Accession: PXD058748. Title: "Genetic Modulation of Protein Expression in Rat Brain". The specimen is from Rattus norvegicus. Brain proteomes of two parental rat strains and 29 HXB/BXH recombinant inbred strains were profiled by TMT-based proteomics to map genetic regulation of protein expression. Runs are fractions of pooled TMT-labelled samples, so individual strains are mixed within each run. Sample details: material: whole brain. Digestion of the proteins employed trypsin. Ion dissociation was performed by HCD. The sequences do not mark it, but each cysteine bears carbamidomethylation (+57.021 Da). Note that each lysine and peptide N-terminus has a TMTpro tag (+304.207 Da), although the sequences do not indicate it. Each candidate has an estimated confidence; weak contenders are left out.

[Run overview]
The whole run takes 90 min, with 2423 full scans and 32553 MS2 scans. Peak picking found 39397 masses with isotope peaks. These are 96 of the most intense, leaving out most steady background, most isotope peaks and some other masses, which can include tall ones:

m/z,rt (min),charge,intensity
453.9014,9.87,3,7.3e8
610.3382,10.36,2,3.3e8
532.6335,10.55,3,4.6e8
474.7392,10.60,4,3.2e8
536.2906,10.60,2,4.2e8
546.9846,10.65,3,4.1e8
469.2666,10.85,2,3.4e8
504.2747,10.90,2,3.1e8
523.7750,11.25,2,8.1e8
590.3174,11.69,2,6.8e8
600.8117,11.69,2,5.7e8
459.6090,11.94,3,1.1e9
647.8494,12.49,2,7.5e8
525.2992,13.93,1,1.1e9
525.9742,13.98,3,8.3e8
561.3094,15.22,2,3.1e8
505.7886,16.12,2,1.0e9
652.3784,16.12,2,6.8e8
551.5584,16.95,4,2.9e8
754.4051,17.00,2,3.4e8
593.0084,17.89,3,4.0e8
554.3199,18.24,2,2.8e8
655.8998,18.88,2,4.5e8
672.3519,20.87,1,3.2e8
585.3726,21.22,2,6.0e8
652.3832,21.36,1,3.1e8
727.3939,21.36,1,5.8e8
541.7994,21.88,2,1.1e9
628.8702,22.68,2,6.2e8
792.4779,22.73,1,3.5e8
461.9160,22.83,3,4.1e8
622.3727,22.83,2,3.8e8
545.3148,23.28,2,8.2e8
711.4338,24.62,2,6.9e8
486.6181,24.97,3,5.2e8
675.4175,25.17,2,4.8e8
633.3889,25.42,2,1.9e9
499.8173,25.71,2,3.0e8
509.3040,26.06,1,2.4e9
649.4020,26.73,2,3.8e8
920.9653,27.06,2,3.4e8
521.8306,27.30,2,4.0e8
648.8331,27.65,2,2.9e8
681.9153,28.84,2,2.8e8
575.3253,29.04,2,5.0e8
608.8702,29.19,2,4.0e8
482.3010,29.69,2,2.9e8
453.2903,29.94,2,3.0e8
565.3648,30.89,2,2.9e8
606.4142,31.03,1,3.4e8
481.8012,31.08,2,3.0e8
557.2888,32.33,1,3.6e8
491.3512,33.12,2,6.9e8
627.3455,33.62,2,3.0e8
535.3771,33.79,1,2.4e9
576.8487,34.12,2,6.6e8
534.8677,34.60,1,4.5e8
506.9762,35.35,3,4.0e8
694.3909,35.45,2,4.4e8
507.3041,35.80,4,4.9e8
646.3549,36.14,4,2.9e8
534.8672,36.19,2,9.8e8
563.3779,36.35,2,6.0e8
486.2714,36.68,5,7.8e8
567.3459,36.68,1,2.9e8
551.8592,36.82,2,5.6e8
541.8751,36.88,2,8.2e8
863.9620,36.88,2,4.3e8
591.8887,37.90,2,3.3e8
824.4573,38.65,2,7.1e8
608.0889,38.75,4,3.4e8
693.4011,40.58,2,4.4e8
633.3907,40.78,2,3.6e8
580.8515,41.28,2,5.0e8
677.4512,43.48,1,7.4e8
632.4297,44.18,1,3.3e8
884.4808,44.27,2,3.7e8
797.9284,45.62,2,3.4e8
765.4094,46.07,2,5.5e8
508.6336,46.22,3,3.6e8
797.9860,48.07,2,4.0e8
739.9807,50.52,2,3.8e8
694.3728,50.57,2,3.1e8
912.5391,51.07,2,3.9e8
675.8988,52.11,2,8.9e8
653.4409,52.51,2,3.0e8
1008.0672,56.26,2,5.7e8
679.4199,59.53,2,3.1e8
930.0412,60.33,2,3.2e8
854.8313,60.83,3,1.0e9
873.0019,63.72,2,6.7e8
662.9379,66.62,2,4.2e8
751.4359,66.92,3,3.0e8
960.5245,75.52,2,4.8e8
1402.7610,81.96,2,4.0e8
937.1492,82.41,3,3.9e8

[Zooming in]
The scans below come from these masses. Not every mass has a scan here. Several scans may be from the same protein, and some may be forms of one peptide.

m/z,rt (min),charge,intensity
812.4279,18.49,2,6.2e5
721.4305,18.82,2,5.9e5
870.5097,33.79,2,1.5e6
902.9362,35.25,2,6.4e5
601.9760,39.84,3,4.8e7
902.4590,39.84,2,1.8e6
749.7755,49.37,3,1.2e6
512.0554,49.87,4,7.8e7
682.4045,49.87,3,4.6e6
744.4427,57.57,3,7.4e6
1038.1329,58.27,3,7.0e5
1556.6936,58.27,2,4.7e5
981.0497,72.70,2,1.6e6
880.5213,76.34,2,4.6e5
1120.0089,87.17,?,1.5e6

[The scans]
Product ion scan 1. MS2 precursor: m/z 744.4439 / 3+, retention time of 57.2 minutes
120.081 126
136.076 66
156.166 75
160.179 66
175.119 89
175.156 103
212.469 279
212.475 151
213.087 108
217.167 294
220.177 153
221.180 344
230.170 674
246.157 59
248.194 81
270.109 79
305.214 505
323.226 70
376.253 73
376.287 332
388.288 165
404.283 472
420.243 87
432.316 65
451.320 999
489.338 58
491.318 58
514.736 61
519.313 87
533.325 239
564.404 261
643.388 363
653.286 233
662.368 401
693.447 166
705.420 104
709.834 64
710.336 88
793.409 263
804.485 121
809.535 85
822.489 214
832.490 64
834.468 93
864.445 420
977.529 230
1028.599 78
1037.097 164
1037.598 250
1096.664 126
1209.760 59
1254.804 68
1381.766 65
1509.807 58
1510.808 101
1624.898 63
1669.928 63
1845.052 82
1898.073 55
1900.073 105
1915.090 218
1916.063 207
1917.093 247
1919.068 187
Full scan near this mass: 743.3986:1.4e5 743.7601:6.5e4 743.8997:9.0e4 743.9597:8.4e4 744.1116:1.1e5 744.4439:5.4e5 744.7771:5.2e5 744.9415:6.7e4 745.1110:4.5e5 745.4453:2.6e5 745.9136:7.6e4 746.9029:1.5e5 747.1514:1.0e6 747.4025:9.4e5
Fragment annotation: y1 +K = 451.320, y2 +I = 564.404, y3 +E = 693.447, y4 +E = 822.489, b1 +V = 404.283, b2 +E = 533.325, b3 +E = 662.368, b4 +M = 793.409, b5 +A = 864.445, b6 +I = 977.529, b7++ +K = 705.420, b9++ +EE = 834.468, y4-H2O = 804.485, a1 = 376.287, cleaved tag = 305.214
Top hit: VEEMAIKEEIK
Confidence: high
Protein: Neurofilament medium polypeptide (Nefm, P12839)

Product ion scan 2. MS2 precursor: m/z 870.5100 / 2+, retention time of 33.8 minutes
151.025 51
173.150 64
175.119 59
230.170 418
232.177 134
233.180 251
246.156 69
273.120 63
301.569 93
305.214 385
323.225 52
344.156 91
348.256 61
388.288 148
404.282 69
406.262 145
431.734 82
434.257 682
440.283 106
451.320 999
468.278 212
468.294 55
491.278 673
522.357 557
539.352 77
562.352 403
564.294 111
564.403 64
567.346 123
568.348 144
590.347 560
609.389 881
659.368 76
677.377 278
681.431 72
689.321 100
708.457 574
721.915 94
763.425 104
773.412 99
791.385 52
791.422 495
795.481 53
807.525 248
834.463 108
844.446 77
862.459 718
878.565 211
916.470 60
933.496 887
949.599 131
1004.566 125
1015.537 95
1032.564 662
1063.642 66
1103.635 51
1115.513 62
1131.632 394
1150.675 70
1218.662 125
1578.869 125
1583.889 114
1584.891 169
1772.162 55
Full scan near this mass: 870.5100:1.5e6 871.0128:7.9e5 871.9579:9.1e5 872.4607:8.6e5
Fragment annotation: y1 +K = 451.320, y2 +A = 522.357, y3 +S = 609.389, y4 +V = 708.457, y5 +V = 807.525, y6 +A = 878.565, y7 +A = 949.599, y8 +N = 1063.642, y9 +S = 1150.675, b1 +E = 434.257, b2 +G = 491.278, b3 +V = 590.347, b4 +S = 677.377, b5 +N = 791.422, b6 +A = 862.459, b7 +A = 933.496, b8 +V = 1032.564, b9 +V = 1131.632, b10 +S = 1218.662, b4-H2O = 659.368, b5-H2O = 773.412, b6-H2O = 844.446, b7-NH3 = 916.470, b8-NH3 = 1015.537, a1 = 406.262, a3 = 562.352, a5 = 763.425, a6 = 834.463, a8 = 1004.566, a9 = 1103.635, internal-SNA = 273.120, internal-SNAA = 344.156, cleaved tag = 305.214
Top hit: EGVSNAAVVSAK
Confidence: high
Protein: Nuclear restricted protein in brain (Enc1, A0A8I5Y5L9)

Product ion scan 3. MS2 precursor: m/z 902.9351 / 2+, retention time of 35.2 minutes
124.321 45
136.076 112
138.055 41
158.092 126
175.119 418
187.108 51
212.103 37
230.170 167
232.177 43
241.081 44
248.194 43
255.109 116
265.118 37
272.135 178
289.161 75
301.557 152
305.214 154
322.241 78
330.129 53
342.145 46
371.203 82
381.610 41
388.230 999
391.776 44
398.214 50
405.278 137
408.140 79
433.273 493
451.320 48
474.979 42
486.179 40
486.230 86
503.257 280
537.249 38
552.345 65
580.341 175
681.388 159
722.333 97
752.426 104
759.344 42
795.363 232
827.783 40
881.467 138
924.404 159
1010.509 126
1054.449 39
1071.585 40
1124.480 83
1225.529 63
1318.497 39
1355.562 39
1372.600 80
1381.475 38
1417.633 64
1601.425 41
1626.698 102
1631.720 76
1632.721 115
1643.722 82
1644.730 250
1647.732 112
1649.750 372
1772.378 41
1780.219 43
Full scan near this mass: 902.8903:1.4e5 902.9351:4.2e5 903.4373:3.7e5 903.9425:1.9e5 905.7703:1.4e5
Fragment annotation: y1 +R = 175.119, y2 +N = 289.161, y3 +V = 388.230, y4 +D = 503.257, y6 +YE = 795.363, y7 +E = 924.404, y9 +AE = 1124.480, y10 +T = 1225.529, y11 +F = 1372.600, b1 +Q = 433.273, b2 +F = 580.341, b3 +T = 681.388, b4 +A = 752.426, b5 +E = 881.467, b6 +E = 1010.509, b9 +YED = 1417.633, y1-NH3 = 158.092, y2-NH3 = 272.135, y3-NH3 = 371.203, y4-NH3 = 486.230, y11-NH3 = 1355.562, a1 = 405.278, a2 = 552.345, internal-AEE = 330.129, internal-YED = 408.140, imm. Y = 136.076, cleaved tag = 305.214
Top hit: QFTAEEYEDVNR
Confidence: high
Protein: Phospholipid-transporting ATPase (Atp11b, A0A8I6ATU1)

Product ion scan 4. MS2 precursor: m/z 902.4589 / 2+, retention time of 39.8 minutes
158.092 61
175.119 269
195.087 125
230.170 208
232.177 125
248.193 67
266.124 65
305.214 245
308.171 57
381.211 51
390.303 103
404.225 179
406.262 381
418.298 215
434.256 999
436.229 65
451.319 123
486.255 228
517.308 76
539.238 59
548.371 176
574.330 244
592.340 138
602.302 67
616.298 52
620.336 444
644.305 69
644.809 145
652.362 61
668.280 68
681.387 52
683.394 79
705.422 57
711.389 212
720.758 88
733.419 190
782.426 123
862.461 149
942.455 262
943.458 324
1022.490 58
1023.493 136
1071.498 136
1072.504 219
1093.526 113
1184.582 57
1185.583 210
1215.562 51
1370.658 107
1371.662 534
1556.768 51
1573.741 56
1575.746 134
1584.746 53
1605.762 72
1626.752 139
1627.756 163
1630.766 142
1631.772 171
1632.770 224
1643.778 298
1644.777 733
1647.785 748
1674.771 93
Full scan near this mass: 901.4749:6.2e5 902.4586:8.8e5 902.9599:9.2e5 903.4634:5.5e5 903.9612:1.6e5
Fragment annotation: y1 +R = 175.119, y4 +GAT = 404.225, y5 +I = 517.308, y6 +G = 574.330, y7 +H = 711.389, y8 +A = 782.426, y9 +C = 942.455, y10 +E = 1071.498, y11 +I = 1184.582, y12 +W = 1370.658, b1 +E = 434.256, b2 +W = 620.336, b3 +I = 733.419, b4 +E = 862.461, b5 +C = 1022.490, b6 +A = 1093.526, b8++ +HG = 644.305, y1-NH3 = 158.092, a1 = 406.262, a2 = 592.340, a3 = 705.422, internal-AHG = 266.124, internal-HGI = 308.171, cleaved tag = 305.214
Top hit: EWIECAHGIGATR
Confidence: high
Protein: NADH dehydrogenase [ubiquinone] iron-sulfur protein 5 (rCG_31129, A6IS32)

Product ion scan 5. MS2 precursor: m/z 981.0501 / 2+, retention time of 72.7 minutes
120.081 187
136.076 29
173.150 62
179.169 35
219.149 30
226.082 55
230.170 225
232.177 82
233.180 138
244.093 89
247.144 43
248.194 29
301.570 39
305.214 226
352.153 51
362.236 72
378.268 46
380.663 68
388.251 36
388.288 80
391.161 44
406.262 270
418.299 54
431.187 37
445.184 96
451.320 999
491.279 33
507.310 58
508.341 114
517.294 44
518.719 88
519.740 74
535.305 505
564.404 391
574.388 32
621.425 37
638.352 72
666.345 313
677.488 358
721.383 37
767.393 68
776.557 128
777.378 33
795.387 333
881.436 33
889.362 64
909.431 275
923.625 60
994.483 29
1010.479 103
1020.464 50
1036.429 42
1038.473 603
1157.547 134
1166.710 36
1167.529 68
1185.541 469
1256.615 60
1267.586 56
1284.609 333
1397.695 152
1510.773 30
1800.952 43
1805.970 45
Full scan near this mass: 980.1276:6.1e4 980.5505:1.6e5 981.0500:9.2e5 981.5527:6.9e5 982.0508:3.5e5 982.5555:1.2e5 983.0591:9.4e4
Fragment annotation: y1 +K = 451.320, y2 +I = 564.404, y3 +L = 677.488, y4 +V = 776.557, y5 +F = 923.625, y7 +NE = 1166.710, b1 +T = 406.262, b2 +E = 535.305, b3 +M = 666.345, b4 +E = 795.387, b5 +N = 909.431, b6 +E = 1038.473, b7 +F = 1185.541, b8 +V = 1284.609, b9 +L = 1397.695, b10 +I = 1510.773, b2-H2O = 517.294, b4-H2O = 777.378, b6-H2O = 1020.464, b7-H2O = 1167.529, b8-NH3 = 1267.586, a1 = 378.268, a2 = 507.310, a3 = 638.352, a4 = 767.393, a5 = 881.436, a6 = 1010.479, a7 = 1157.547, a8 = 1256.615, internal-FV-CO = 219.149, internal-EN-H2O = 226.082, internal-EN = 244.093, internal-FV = 247.144, internal-NEF = 391.161, imm. F = 120.081, cleaved tag = 305.214
Top hit: TEMENEFVLIK
Confidence: high
Protein: Keratin, type II cytoskeletal 8 (Krt8, Q10758) (or a close relative)

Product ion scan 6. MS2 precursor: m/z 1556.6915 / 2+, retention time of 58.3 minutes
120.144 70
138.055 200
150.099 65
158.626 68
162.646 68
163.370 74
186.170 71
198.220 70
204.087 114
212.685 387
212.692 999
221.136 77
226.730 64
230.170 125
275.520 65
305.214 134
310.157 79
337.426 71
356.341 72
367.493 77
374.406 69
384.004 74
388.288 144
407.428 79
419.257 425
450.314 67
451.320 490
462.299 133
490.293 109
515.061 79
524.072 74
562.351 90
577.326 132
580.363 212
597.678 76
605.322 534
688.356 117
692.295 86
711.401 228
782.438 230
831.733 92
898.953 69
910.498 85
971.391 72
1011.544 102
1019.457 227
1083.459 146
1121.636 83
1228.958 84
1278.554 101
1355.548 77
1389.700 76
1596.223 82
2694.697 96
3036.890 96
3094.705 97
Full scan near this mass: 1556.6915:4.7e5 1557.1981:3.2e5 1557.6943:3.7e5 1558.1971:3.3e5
Fragment annotation: y1 +K = 451.320, y2 +E = 580.363, y3 +M = 711.401, y4 +A = 782.438, y5 +Q = 910.498, y6 +T = 1011.544, b1 +N = 419.257, b2 +A = 490.293, b3 +D = 605.322, b7 = 1083.459, y2-H2O = 562.351, b4-CH4SO = 688.356, b7-CH4SO = 1019.457, b9-CH4SO = 1278.554, a2 = 462.299, a3 = 577.326, cleaved tag = 305.214
Top hit: NADM(ox)SEDMQQDAVDCATQAMEK
Confidence: fairly high
Protein: Dynein light chain 2, cytoplasmic (Dynll2, Q78P75)

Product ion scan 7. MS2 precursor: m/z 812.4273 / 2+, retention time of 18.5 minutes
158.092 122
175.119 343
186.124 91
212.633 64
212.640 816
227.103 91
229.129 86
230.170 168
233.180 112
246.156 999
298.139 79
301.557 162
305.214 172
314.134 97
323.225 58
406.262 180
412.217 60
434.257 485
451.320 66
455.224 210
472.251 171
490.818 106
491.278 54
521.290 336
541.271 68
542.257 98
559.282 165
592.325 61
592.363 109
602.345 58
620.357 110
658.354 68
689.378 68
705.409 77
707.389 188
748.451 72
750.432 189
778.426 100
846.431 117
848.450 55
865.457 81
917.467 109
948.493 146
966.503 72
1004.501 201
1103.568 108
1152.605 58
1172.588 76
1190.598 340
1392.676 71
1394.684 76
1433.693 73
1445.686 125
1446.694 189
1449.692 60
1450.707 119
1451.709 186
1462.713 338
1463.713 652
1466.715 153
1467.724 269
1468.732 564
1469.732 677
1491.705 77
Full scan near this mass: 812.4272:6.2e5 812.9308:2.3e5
Fragment annotation: y1 +R = 175.119, y2 +A = 246.156, y4 +PE = 472.251, y5 +S = 559.282, y6 +V = 658.354, y8 +ST = 846.431, y9 +A = 917.467, y10 +S = 1004.501, y11 +V = 1103.568, y12 +S = 1190.598, b1 +E = 434.257, b2 +S = 521.290, b3 +V = 620.357, b4 +S = 707.389, b5 +A = 778.426, b6 +S = 865.457, b7 +T = 966.503, b9 +VS = 1152.605, y1-NH3 = 158.092, y2-NH3 = 229.129, y4-NH3 = 455.224, y5-H2O = 541.271, y5-NH3 = 542.257, y12-H2O = 1172.588, b3-H2O = 602.345, b4-H2O = 689.378, b7-H2O = 948.493, a1 = 406.262, a3 = 592.363, a5 = 750.432, internal-PE = 227.103, internal-PEA = 298.139, internal-SPE = 314.134, cleaved tag = 305.214
Top hit: ESVSASTVSPEAR
Confidence: high
Protein: Spen family transcriptional repressor (Spen, F1M816)

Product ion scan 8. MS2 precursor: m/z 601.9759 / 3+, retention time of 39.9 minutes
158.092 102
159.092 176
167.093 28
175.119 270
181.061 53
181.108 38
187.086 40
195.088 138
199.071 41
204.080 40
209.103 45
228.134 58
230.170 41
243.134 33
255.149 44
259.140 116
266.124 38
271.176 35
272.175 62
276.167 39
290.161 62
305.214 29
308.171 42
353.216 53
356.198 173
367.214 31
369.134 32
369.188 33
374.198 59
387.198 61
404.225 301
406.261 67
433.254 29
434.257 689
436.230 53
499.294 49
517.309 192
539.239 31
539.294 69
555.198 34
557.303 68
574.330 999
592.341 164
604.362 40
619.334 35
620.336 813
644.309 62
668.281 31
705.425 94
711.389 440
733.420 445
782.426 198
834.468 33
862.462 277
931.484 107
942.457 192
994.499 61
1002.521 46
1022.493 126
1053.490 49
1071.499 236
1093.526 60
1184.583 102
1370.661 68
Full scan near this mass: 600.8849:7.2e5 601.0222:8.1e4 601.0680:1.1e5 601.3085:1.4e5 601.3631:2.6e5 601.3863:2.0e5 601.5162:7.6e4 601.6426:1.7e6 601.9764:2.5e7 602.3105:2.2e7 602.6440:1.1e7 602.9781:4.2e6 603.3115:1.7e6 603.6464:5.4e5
Same neutral mass as scan 4, at another charge and at about the same time. Shared peaks include scan 4's y5, y6, y7, y8, y9, y10, y11 and y12.
Fragment annotation: y1 +R = 175.119, y2 +T = 276.167, y4 +GA = 404.225, y5 +I = 517.309, y6 +G = 574.330, y7 +H = 711.389, y7++ = 356.198, y8 +A = 782.426, y9 +C = 942.457, y10 +E = 1071.499, y11 +I = 1184.583, y12 +W = 1370.661, b1 +E = 434.257, b2 +W = 620.336, b3 +I = 733.420, b4 +E = 862.462, b5 +C = 1022.493, b6 +A = 1093.526, b8++ +HG = 644.309, y1-NH3 = 158.092, y2-NH3 = 259.140, y4-NH3 = 387.198, y5-H2O = 499.294, y6-NH3 = 557.303, y10-H2O = 1053.490, a1 = 406.261, a2 = 592.341, a3 = 705.425, a4 = 834.468, a5 = 994.499, internal-HG-CO = 167.093, internal-AH-CO = 181.108, internal-HG = 195.088, internal-AH = 209.103, internal-GIG = 228.134, internal-IE = 243.134, internal-AHG = 266.124, internal-HGI = 308.171, internal-CAH = 369.134, imm. W = 159.092, cleaved tag = 305.214
Top hit: EWIECAHGIGATR
Confidence: high
Protein: NADH dehydrogenase [ubiquinone] iron-sulfur protein 5 (rCG_31129, A6IS32)

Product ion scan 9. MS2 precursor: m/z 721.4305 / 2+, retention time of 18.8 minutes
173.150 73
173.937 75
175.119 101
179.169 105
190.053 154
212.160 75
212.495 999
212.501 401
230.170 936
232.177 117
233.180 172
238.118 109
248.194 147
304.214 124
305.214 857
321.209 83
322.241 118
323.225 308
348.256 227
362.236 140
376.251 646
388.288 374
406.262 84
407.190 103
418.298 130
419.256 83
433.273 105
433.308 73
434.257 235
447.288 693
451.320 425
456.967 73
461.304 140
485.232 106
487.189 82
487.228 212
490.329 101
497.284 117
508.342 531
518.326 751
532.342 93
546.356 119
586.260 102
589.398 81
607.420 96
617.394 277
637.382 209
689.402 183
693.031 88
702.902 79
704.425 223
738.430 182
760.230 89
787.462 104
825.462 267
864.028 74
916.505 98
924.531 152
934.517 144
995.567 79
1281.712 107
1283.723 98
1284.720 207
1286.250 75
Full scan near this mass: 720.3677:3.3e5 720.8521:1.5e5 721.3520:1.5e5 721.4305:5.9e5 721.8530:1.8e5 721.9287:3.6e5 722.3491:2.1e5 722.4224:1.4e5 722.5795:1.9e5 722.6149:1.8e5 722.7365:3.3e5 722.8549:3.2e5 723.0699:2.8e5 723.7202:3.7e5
Fragment annotation: y1 +K = 451.320, y2 +G = 508.342, y3 +E = 637.382, y4 +T = 738.430, y5 +S = 825.462, y6 +V = 924.531, y7 +A = 995.567, b1 +A = 376.251, b2 +A = 447.288, b3 +A = 518.326, b4 +V = 617.394, b5 +S = 704.425, b7 +TE = 934.517, y1-H2O = 433.308, b6-H2O = 787.462, b7-H2O = 916.505, a1 = 348.256, a3 = 490.329, a4 = 589.398, cleaved tag = 305.214
Top hit: AAAVSTEGK
Confidence: high
Protein: Talin rod domain-containing protein 1 (Tlnrd1, F7FGC8)

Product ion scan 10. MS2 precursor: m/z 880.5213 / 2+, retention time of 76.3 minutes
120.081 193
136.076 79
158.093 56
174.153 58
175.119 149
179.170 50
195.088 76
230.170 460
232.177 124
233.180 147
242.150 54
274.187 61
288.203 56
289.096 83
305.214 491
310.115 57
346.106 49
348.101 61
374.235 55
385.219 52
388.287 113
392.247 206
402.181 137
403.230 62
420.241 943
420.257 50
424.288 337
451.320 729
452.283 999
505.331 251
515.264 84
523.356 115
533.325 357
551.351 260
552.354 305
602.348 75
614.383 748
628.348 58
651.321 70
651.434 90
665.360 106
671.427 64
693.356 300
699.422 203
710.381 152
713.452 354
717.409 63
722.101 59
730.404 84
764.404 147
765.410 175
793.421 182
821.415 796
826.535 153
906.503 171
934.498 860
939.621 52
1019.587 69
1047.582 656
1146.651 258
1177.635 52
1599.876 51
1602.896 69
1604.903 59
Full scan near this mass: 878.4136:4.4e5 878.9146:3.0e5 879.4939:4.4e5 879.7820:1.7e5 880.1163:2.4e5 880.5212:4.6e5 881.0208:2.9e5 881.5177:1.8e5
Fragment annotation: y1 +K = 451.320, y2 +Y = 614.383, y3 +V = 713.452, y4 +L = 826.535, y5 +L = 939.621, b1 +D = 420.241, b2 +L = 533.325, b3 +C = 693.356, b4 +Q = 821.415, b5 +L = 934.498, b6 +L = 1047.582, b7 +V = 1146.651, a1 = 392.247, a2 = 505.331, a3 = 665.360, a4 = 793.421, a5 = 906.503, a6 = 1019.587, internal-QL = 242.150, internal-CQ = 289.096, internal-LCQ = 402.181, internal-LCQL = 515.264, imm. Y = 136.076, cleaved tag = 305.214
Top hit: DLCQLLVYK
Confidence: high
Protein: Growth factor receptor-bound protein 10 (Grb10, P0CE43)

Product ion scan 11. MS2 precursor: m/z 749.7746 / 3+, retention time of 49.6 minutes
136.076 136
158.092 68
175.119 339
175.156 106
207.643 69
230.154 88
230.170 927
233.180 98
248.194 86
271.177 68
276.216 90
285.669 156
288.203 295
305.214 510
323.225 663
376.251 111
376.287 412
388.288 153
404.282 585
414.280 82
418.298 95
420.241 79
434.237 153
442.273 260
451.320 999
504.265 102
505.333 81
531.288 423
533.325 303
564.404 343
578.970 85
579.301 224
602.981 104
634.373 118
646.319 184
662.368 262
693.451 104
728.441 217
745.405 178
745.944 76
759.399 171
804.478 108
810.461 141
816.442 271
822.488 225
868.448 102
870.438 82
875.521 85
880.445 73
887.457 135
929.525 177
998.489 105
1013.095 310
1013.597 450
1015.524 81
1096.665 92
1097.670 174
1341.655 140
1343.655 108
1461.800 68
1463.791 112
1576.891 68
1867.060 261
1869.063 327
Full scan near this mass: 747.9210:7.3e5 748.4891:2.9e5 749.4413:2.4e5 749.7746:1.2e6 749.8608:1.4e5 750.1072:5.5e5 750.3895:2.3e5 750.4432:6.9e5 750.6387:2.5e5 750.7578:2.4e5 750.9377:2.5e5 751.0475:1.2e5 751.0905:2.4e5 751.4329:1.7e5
Relative to scan 1, the neutral mass is about 15.99 Da heavier. Recurring here: scan 1's b1, b2, b3, y1, y2, y3 and y4. Moved by the same mass: that scan's b5 to 880.445.
Fragment annotation: y1 +K = 451.320, y2 +I = 564.404, y3 +E = 693.451, y4 +E = 822.488, b1 +V = 404.282, b2 +E = 533.325, b3 +E = 662.368, b5 +M(ox)A = 880.445, y4-H2O = 804.478, b4-CH4SO = 745.405, b5-CH4SO = 816.442, b6-CH4SO = 929.525, a1 = 376.287, a2 = 505.333, a3 = 634.373, parent-CH4SO+++ = 728.441, cleaved tag = 305.214
Top hit: VEEM(ox)AIKEEIK
Confidence: high
Protein: Neurofilament medium polypeptide (Nefm, P12839)

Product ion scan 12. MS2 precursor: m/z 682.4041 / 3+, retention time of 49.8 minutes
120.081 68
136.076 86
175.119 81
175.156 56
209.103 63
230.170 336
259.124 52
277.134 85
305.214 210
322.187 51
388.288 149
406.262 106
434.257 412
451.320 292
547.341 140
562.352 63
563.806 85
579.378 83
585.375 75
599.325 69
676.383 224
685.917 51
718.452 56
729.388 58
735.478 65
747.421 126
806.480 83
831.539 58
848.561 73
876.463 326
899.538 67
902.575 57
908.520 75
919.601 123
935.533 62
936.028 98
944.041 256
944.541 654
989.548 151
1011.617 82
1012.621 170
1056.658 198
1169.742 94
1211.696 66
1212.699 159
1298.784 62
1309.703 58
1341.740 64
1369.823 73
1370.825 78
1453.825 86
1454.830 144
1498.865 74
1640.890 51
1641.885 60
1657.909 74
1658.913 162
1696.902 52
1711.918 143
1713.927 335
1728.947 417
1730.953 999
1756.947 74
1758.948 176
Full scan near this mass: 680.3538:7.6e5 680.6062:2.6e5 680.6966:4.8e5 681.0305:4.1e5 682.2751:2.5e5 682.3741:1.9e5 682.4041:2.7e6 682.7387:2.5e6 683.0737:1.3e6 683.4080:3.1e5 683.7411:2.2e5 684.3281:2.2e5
Fragment annotation: y1 +K = 451.320, y2 +Q = 579.378, y3 +R = 735.478, y4 +L = 848.561, y5 +A = 919.601, y6 +H = 1056.658, y7 +I = 1169.742, y7++ = 585.375, y8 +E = 1298.784, y9 +A = 1369.823, y10 +E = 1498.865, y11++ +I = 806.480, b1 +E = 434.257, b2 +I = 547.341, b3 +E = 676.383, b4 +A = 747.421, b5 +E = 876.463, b6 +I = 989.548, b7++ +H = 563.806, b8++ +A = 599.325, y2-NH3 = 562.352, y3-NH3 = 718.452, y4-NH3 = 831.539, y5-NH3 = 902.575, a1 = 406.262, internal-IHA = 322.187, cleaved tag = 305.214, y9 isotope = 1370.825
Top hit: EIEAEIHALRQK
Confidence: high
Protein: Neurofilament medium polypeptide (Nefm, P12839)

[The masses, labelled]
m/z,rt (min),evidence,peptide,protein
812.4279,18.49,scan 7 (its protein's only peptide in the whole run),ESVSASTVSPEAR,Spen (rests on one peptide)
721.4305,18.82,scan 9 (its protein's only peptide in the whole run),AAAVSTEGK,Tlnrd1 (rests on one peptide)
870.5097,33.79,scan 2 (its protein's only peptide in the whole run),EGVSNAAVVSAK,Enc1 (rests on one peptide)
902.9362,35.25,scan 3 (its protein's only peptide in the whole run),QFTAEEYEDVNR,Atp11b (rests on one peptide)
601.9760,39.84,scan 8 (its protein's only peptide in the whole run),EWIECAHGIGATR,NADH dehydrogenase [ubiquinone] iron-sulfur protein 5 (A6IS32) (rests on one peptide)
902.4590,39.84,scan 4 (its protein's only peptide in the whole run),EWIECAHGIGATR,NADH dehydrogenase [ubiquinone] iron-sulfur protein 5 (A6IS32) (rests on one peptide)
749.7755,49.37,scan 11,VEEM(ox)AIKEEIK,Nefm
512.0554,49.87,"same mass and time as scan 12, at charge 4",EIEAEIHALRQK,Nefm
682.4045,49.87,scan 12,EIEAEIHALRQK,Nefm
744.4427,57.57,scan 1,VEEMAIKEEIK,Nefm
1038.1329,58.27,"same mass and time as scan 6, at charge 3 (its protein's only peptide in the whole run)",NADM(ox)SEDMQQDAVDCATQAMEK,Dynll2 (rests on one peptide)
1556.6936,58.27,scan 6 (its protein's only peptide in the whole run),NADM(ox)SEDMQQDAVDCATQAMEK,Dynll2 (rests on one peptide)
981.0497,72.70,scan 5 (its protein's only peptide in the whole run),TEMENEFVLIK,Krt8 (or a close relative) (rests on one peptide)
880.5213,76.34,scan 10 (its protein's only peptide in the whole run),DLCQLLVYK,Grb10 (rests on one peptide)
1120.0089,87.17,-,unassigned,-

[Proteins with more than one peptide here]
- Scans 1, 11 and 12: 2 peptides of Neurofilament medium polypeptide (Nefm, P12839). These scans cover residues 127-138 and 585-595 of its 846 residues.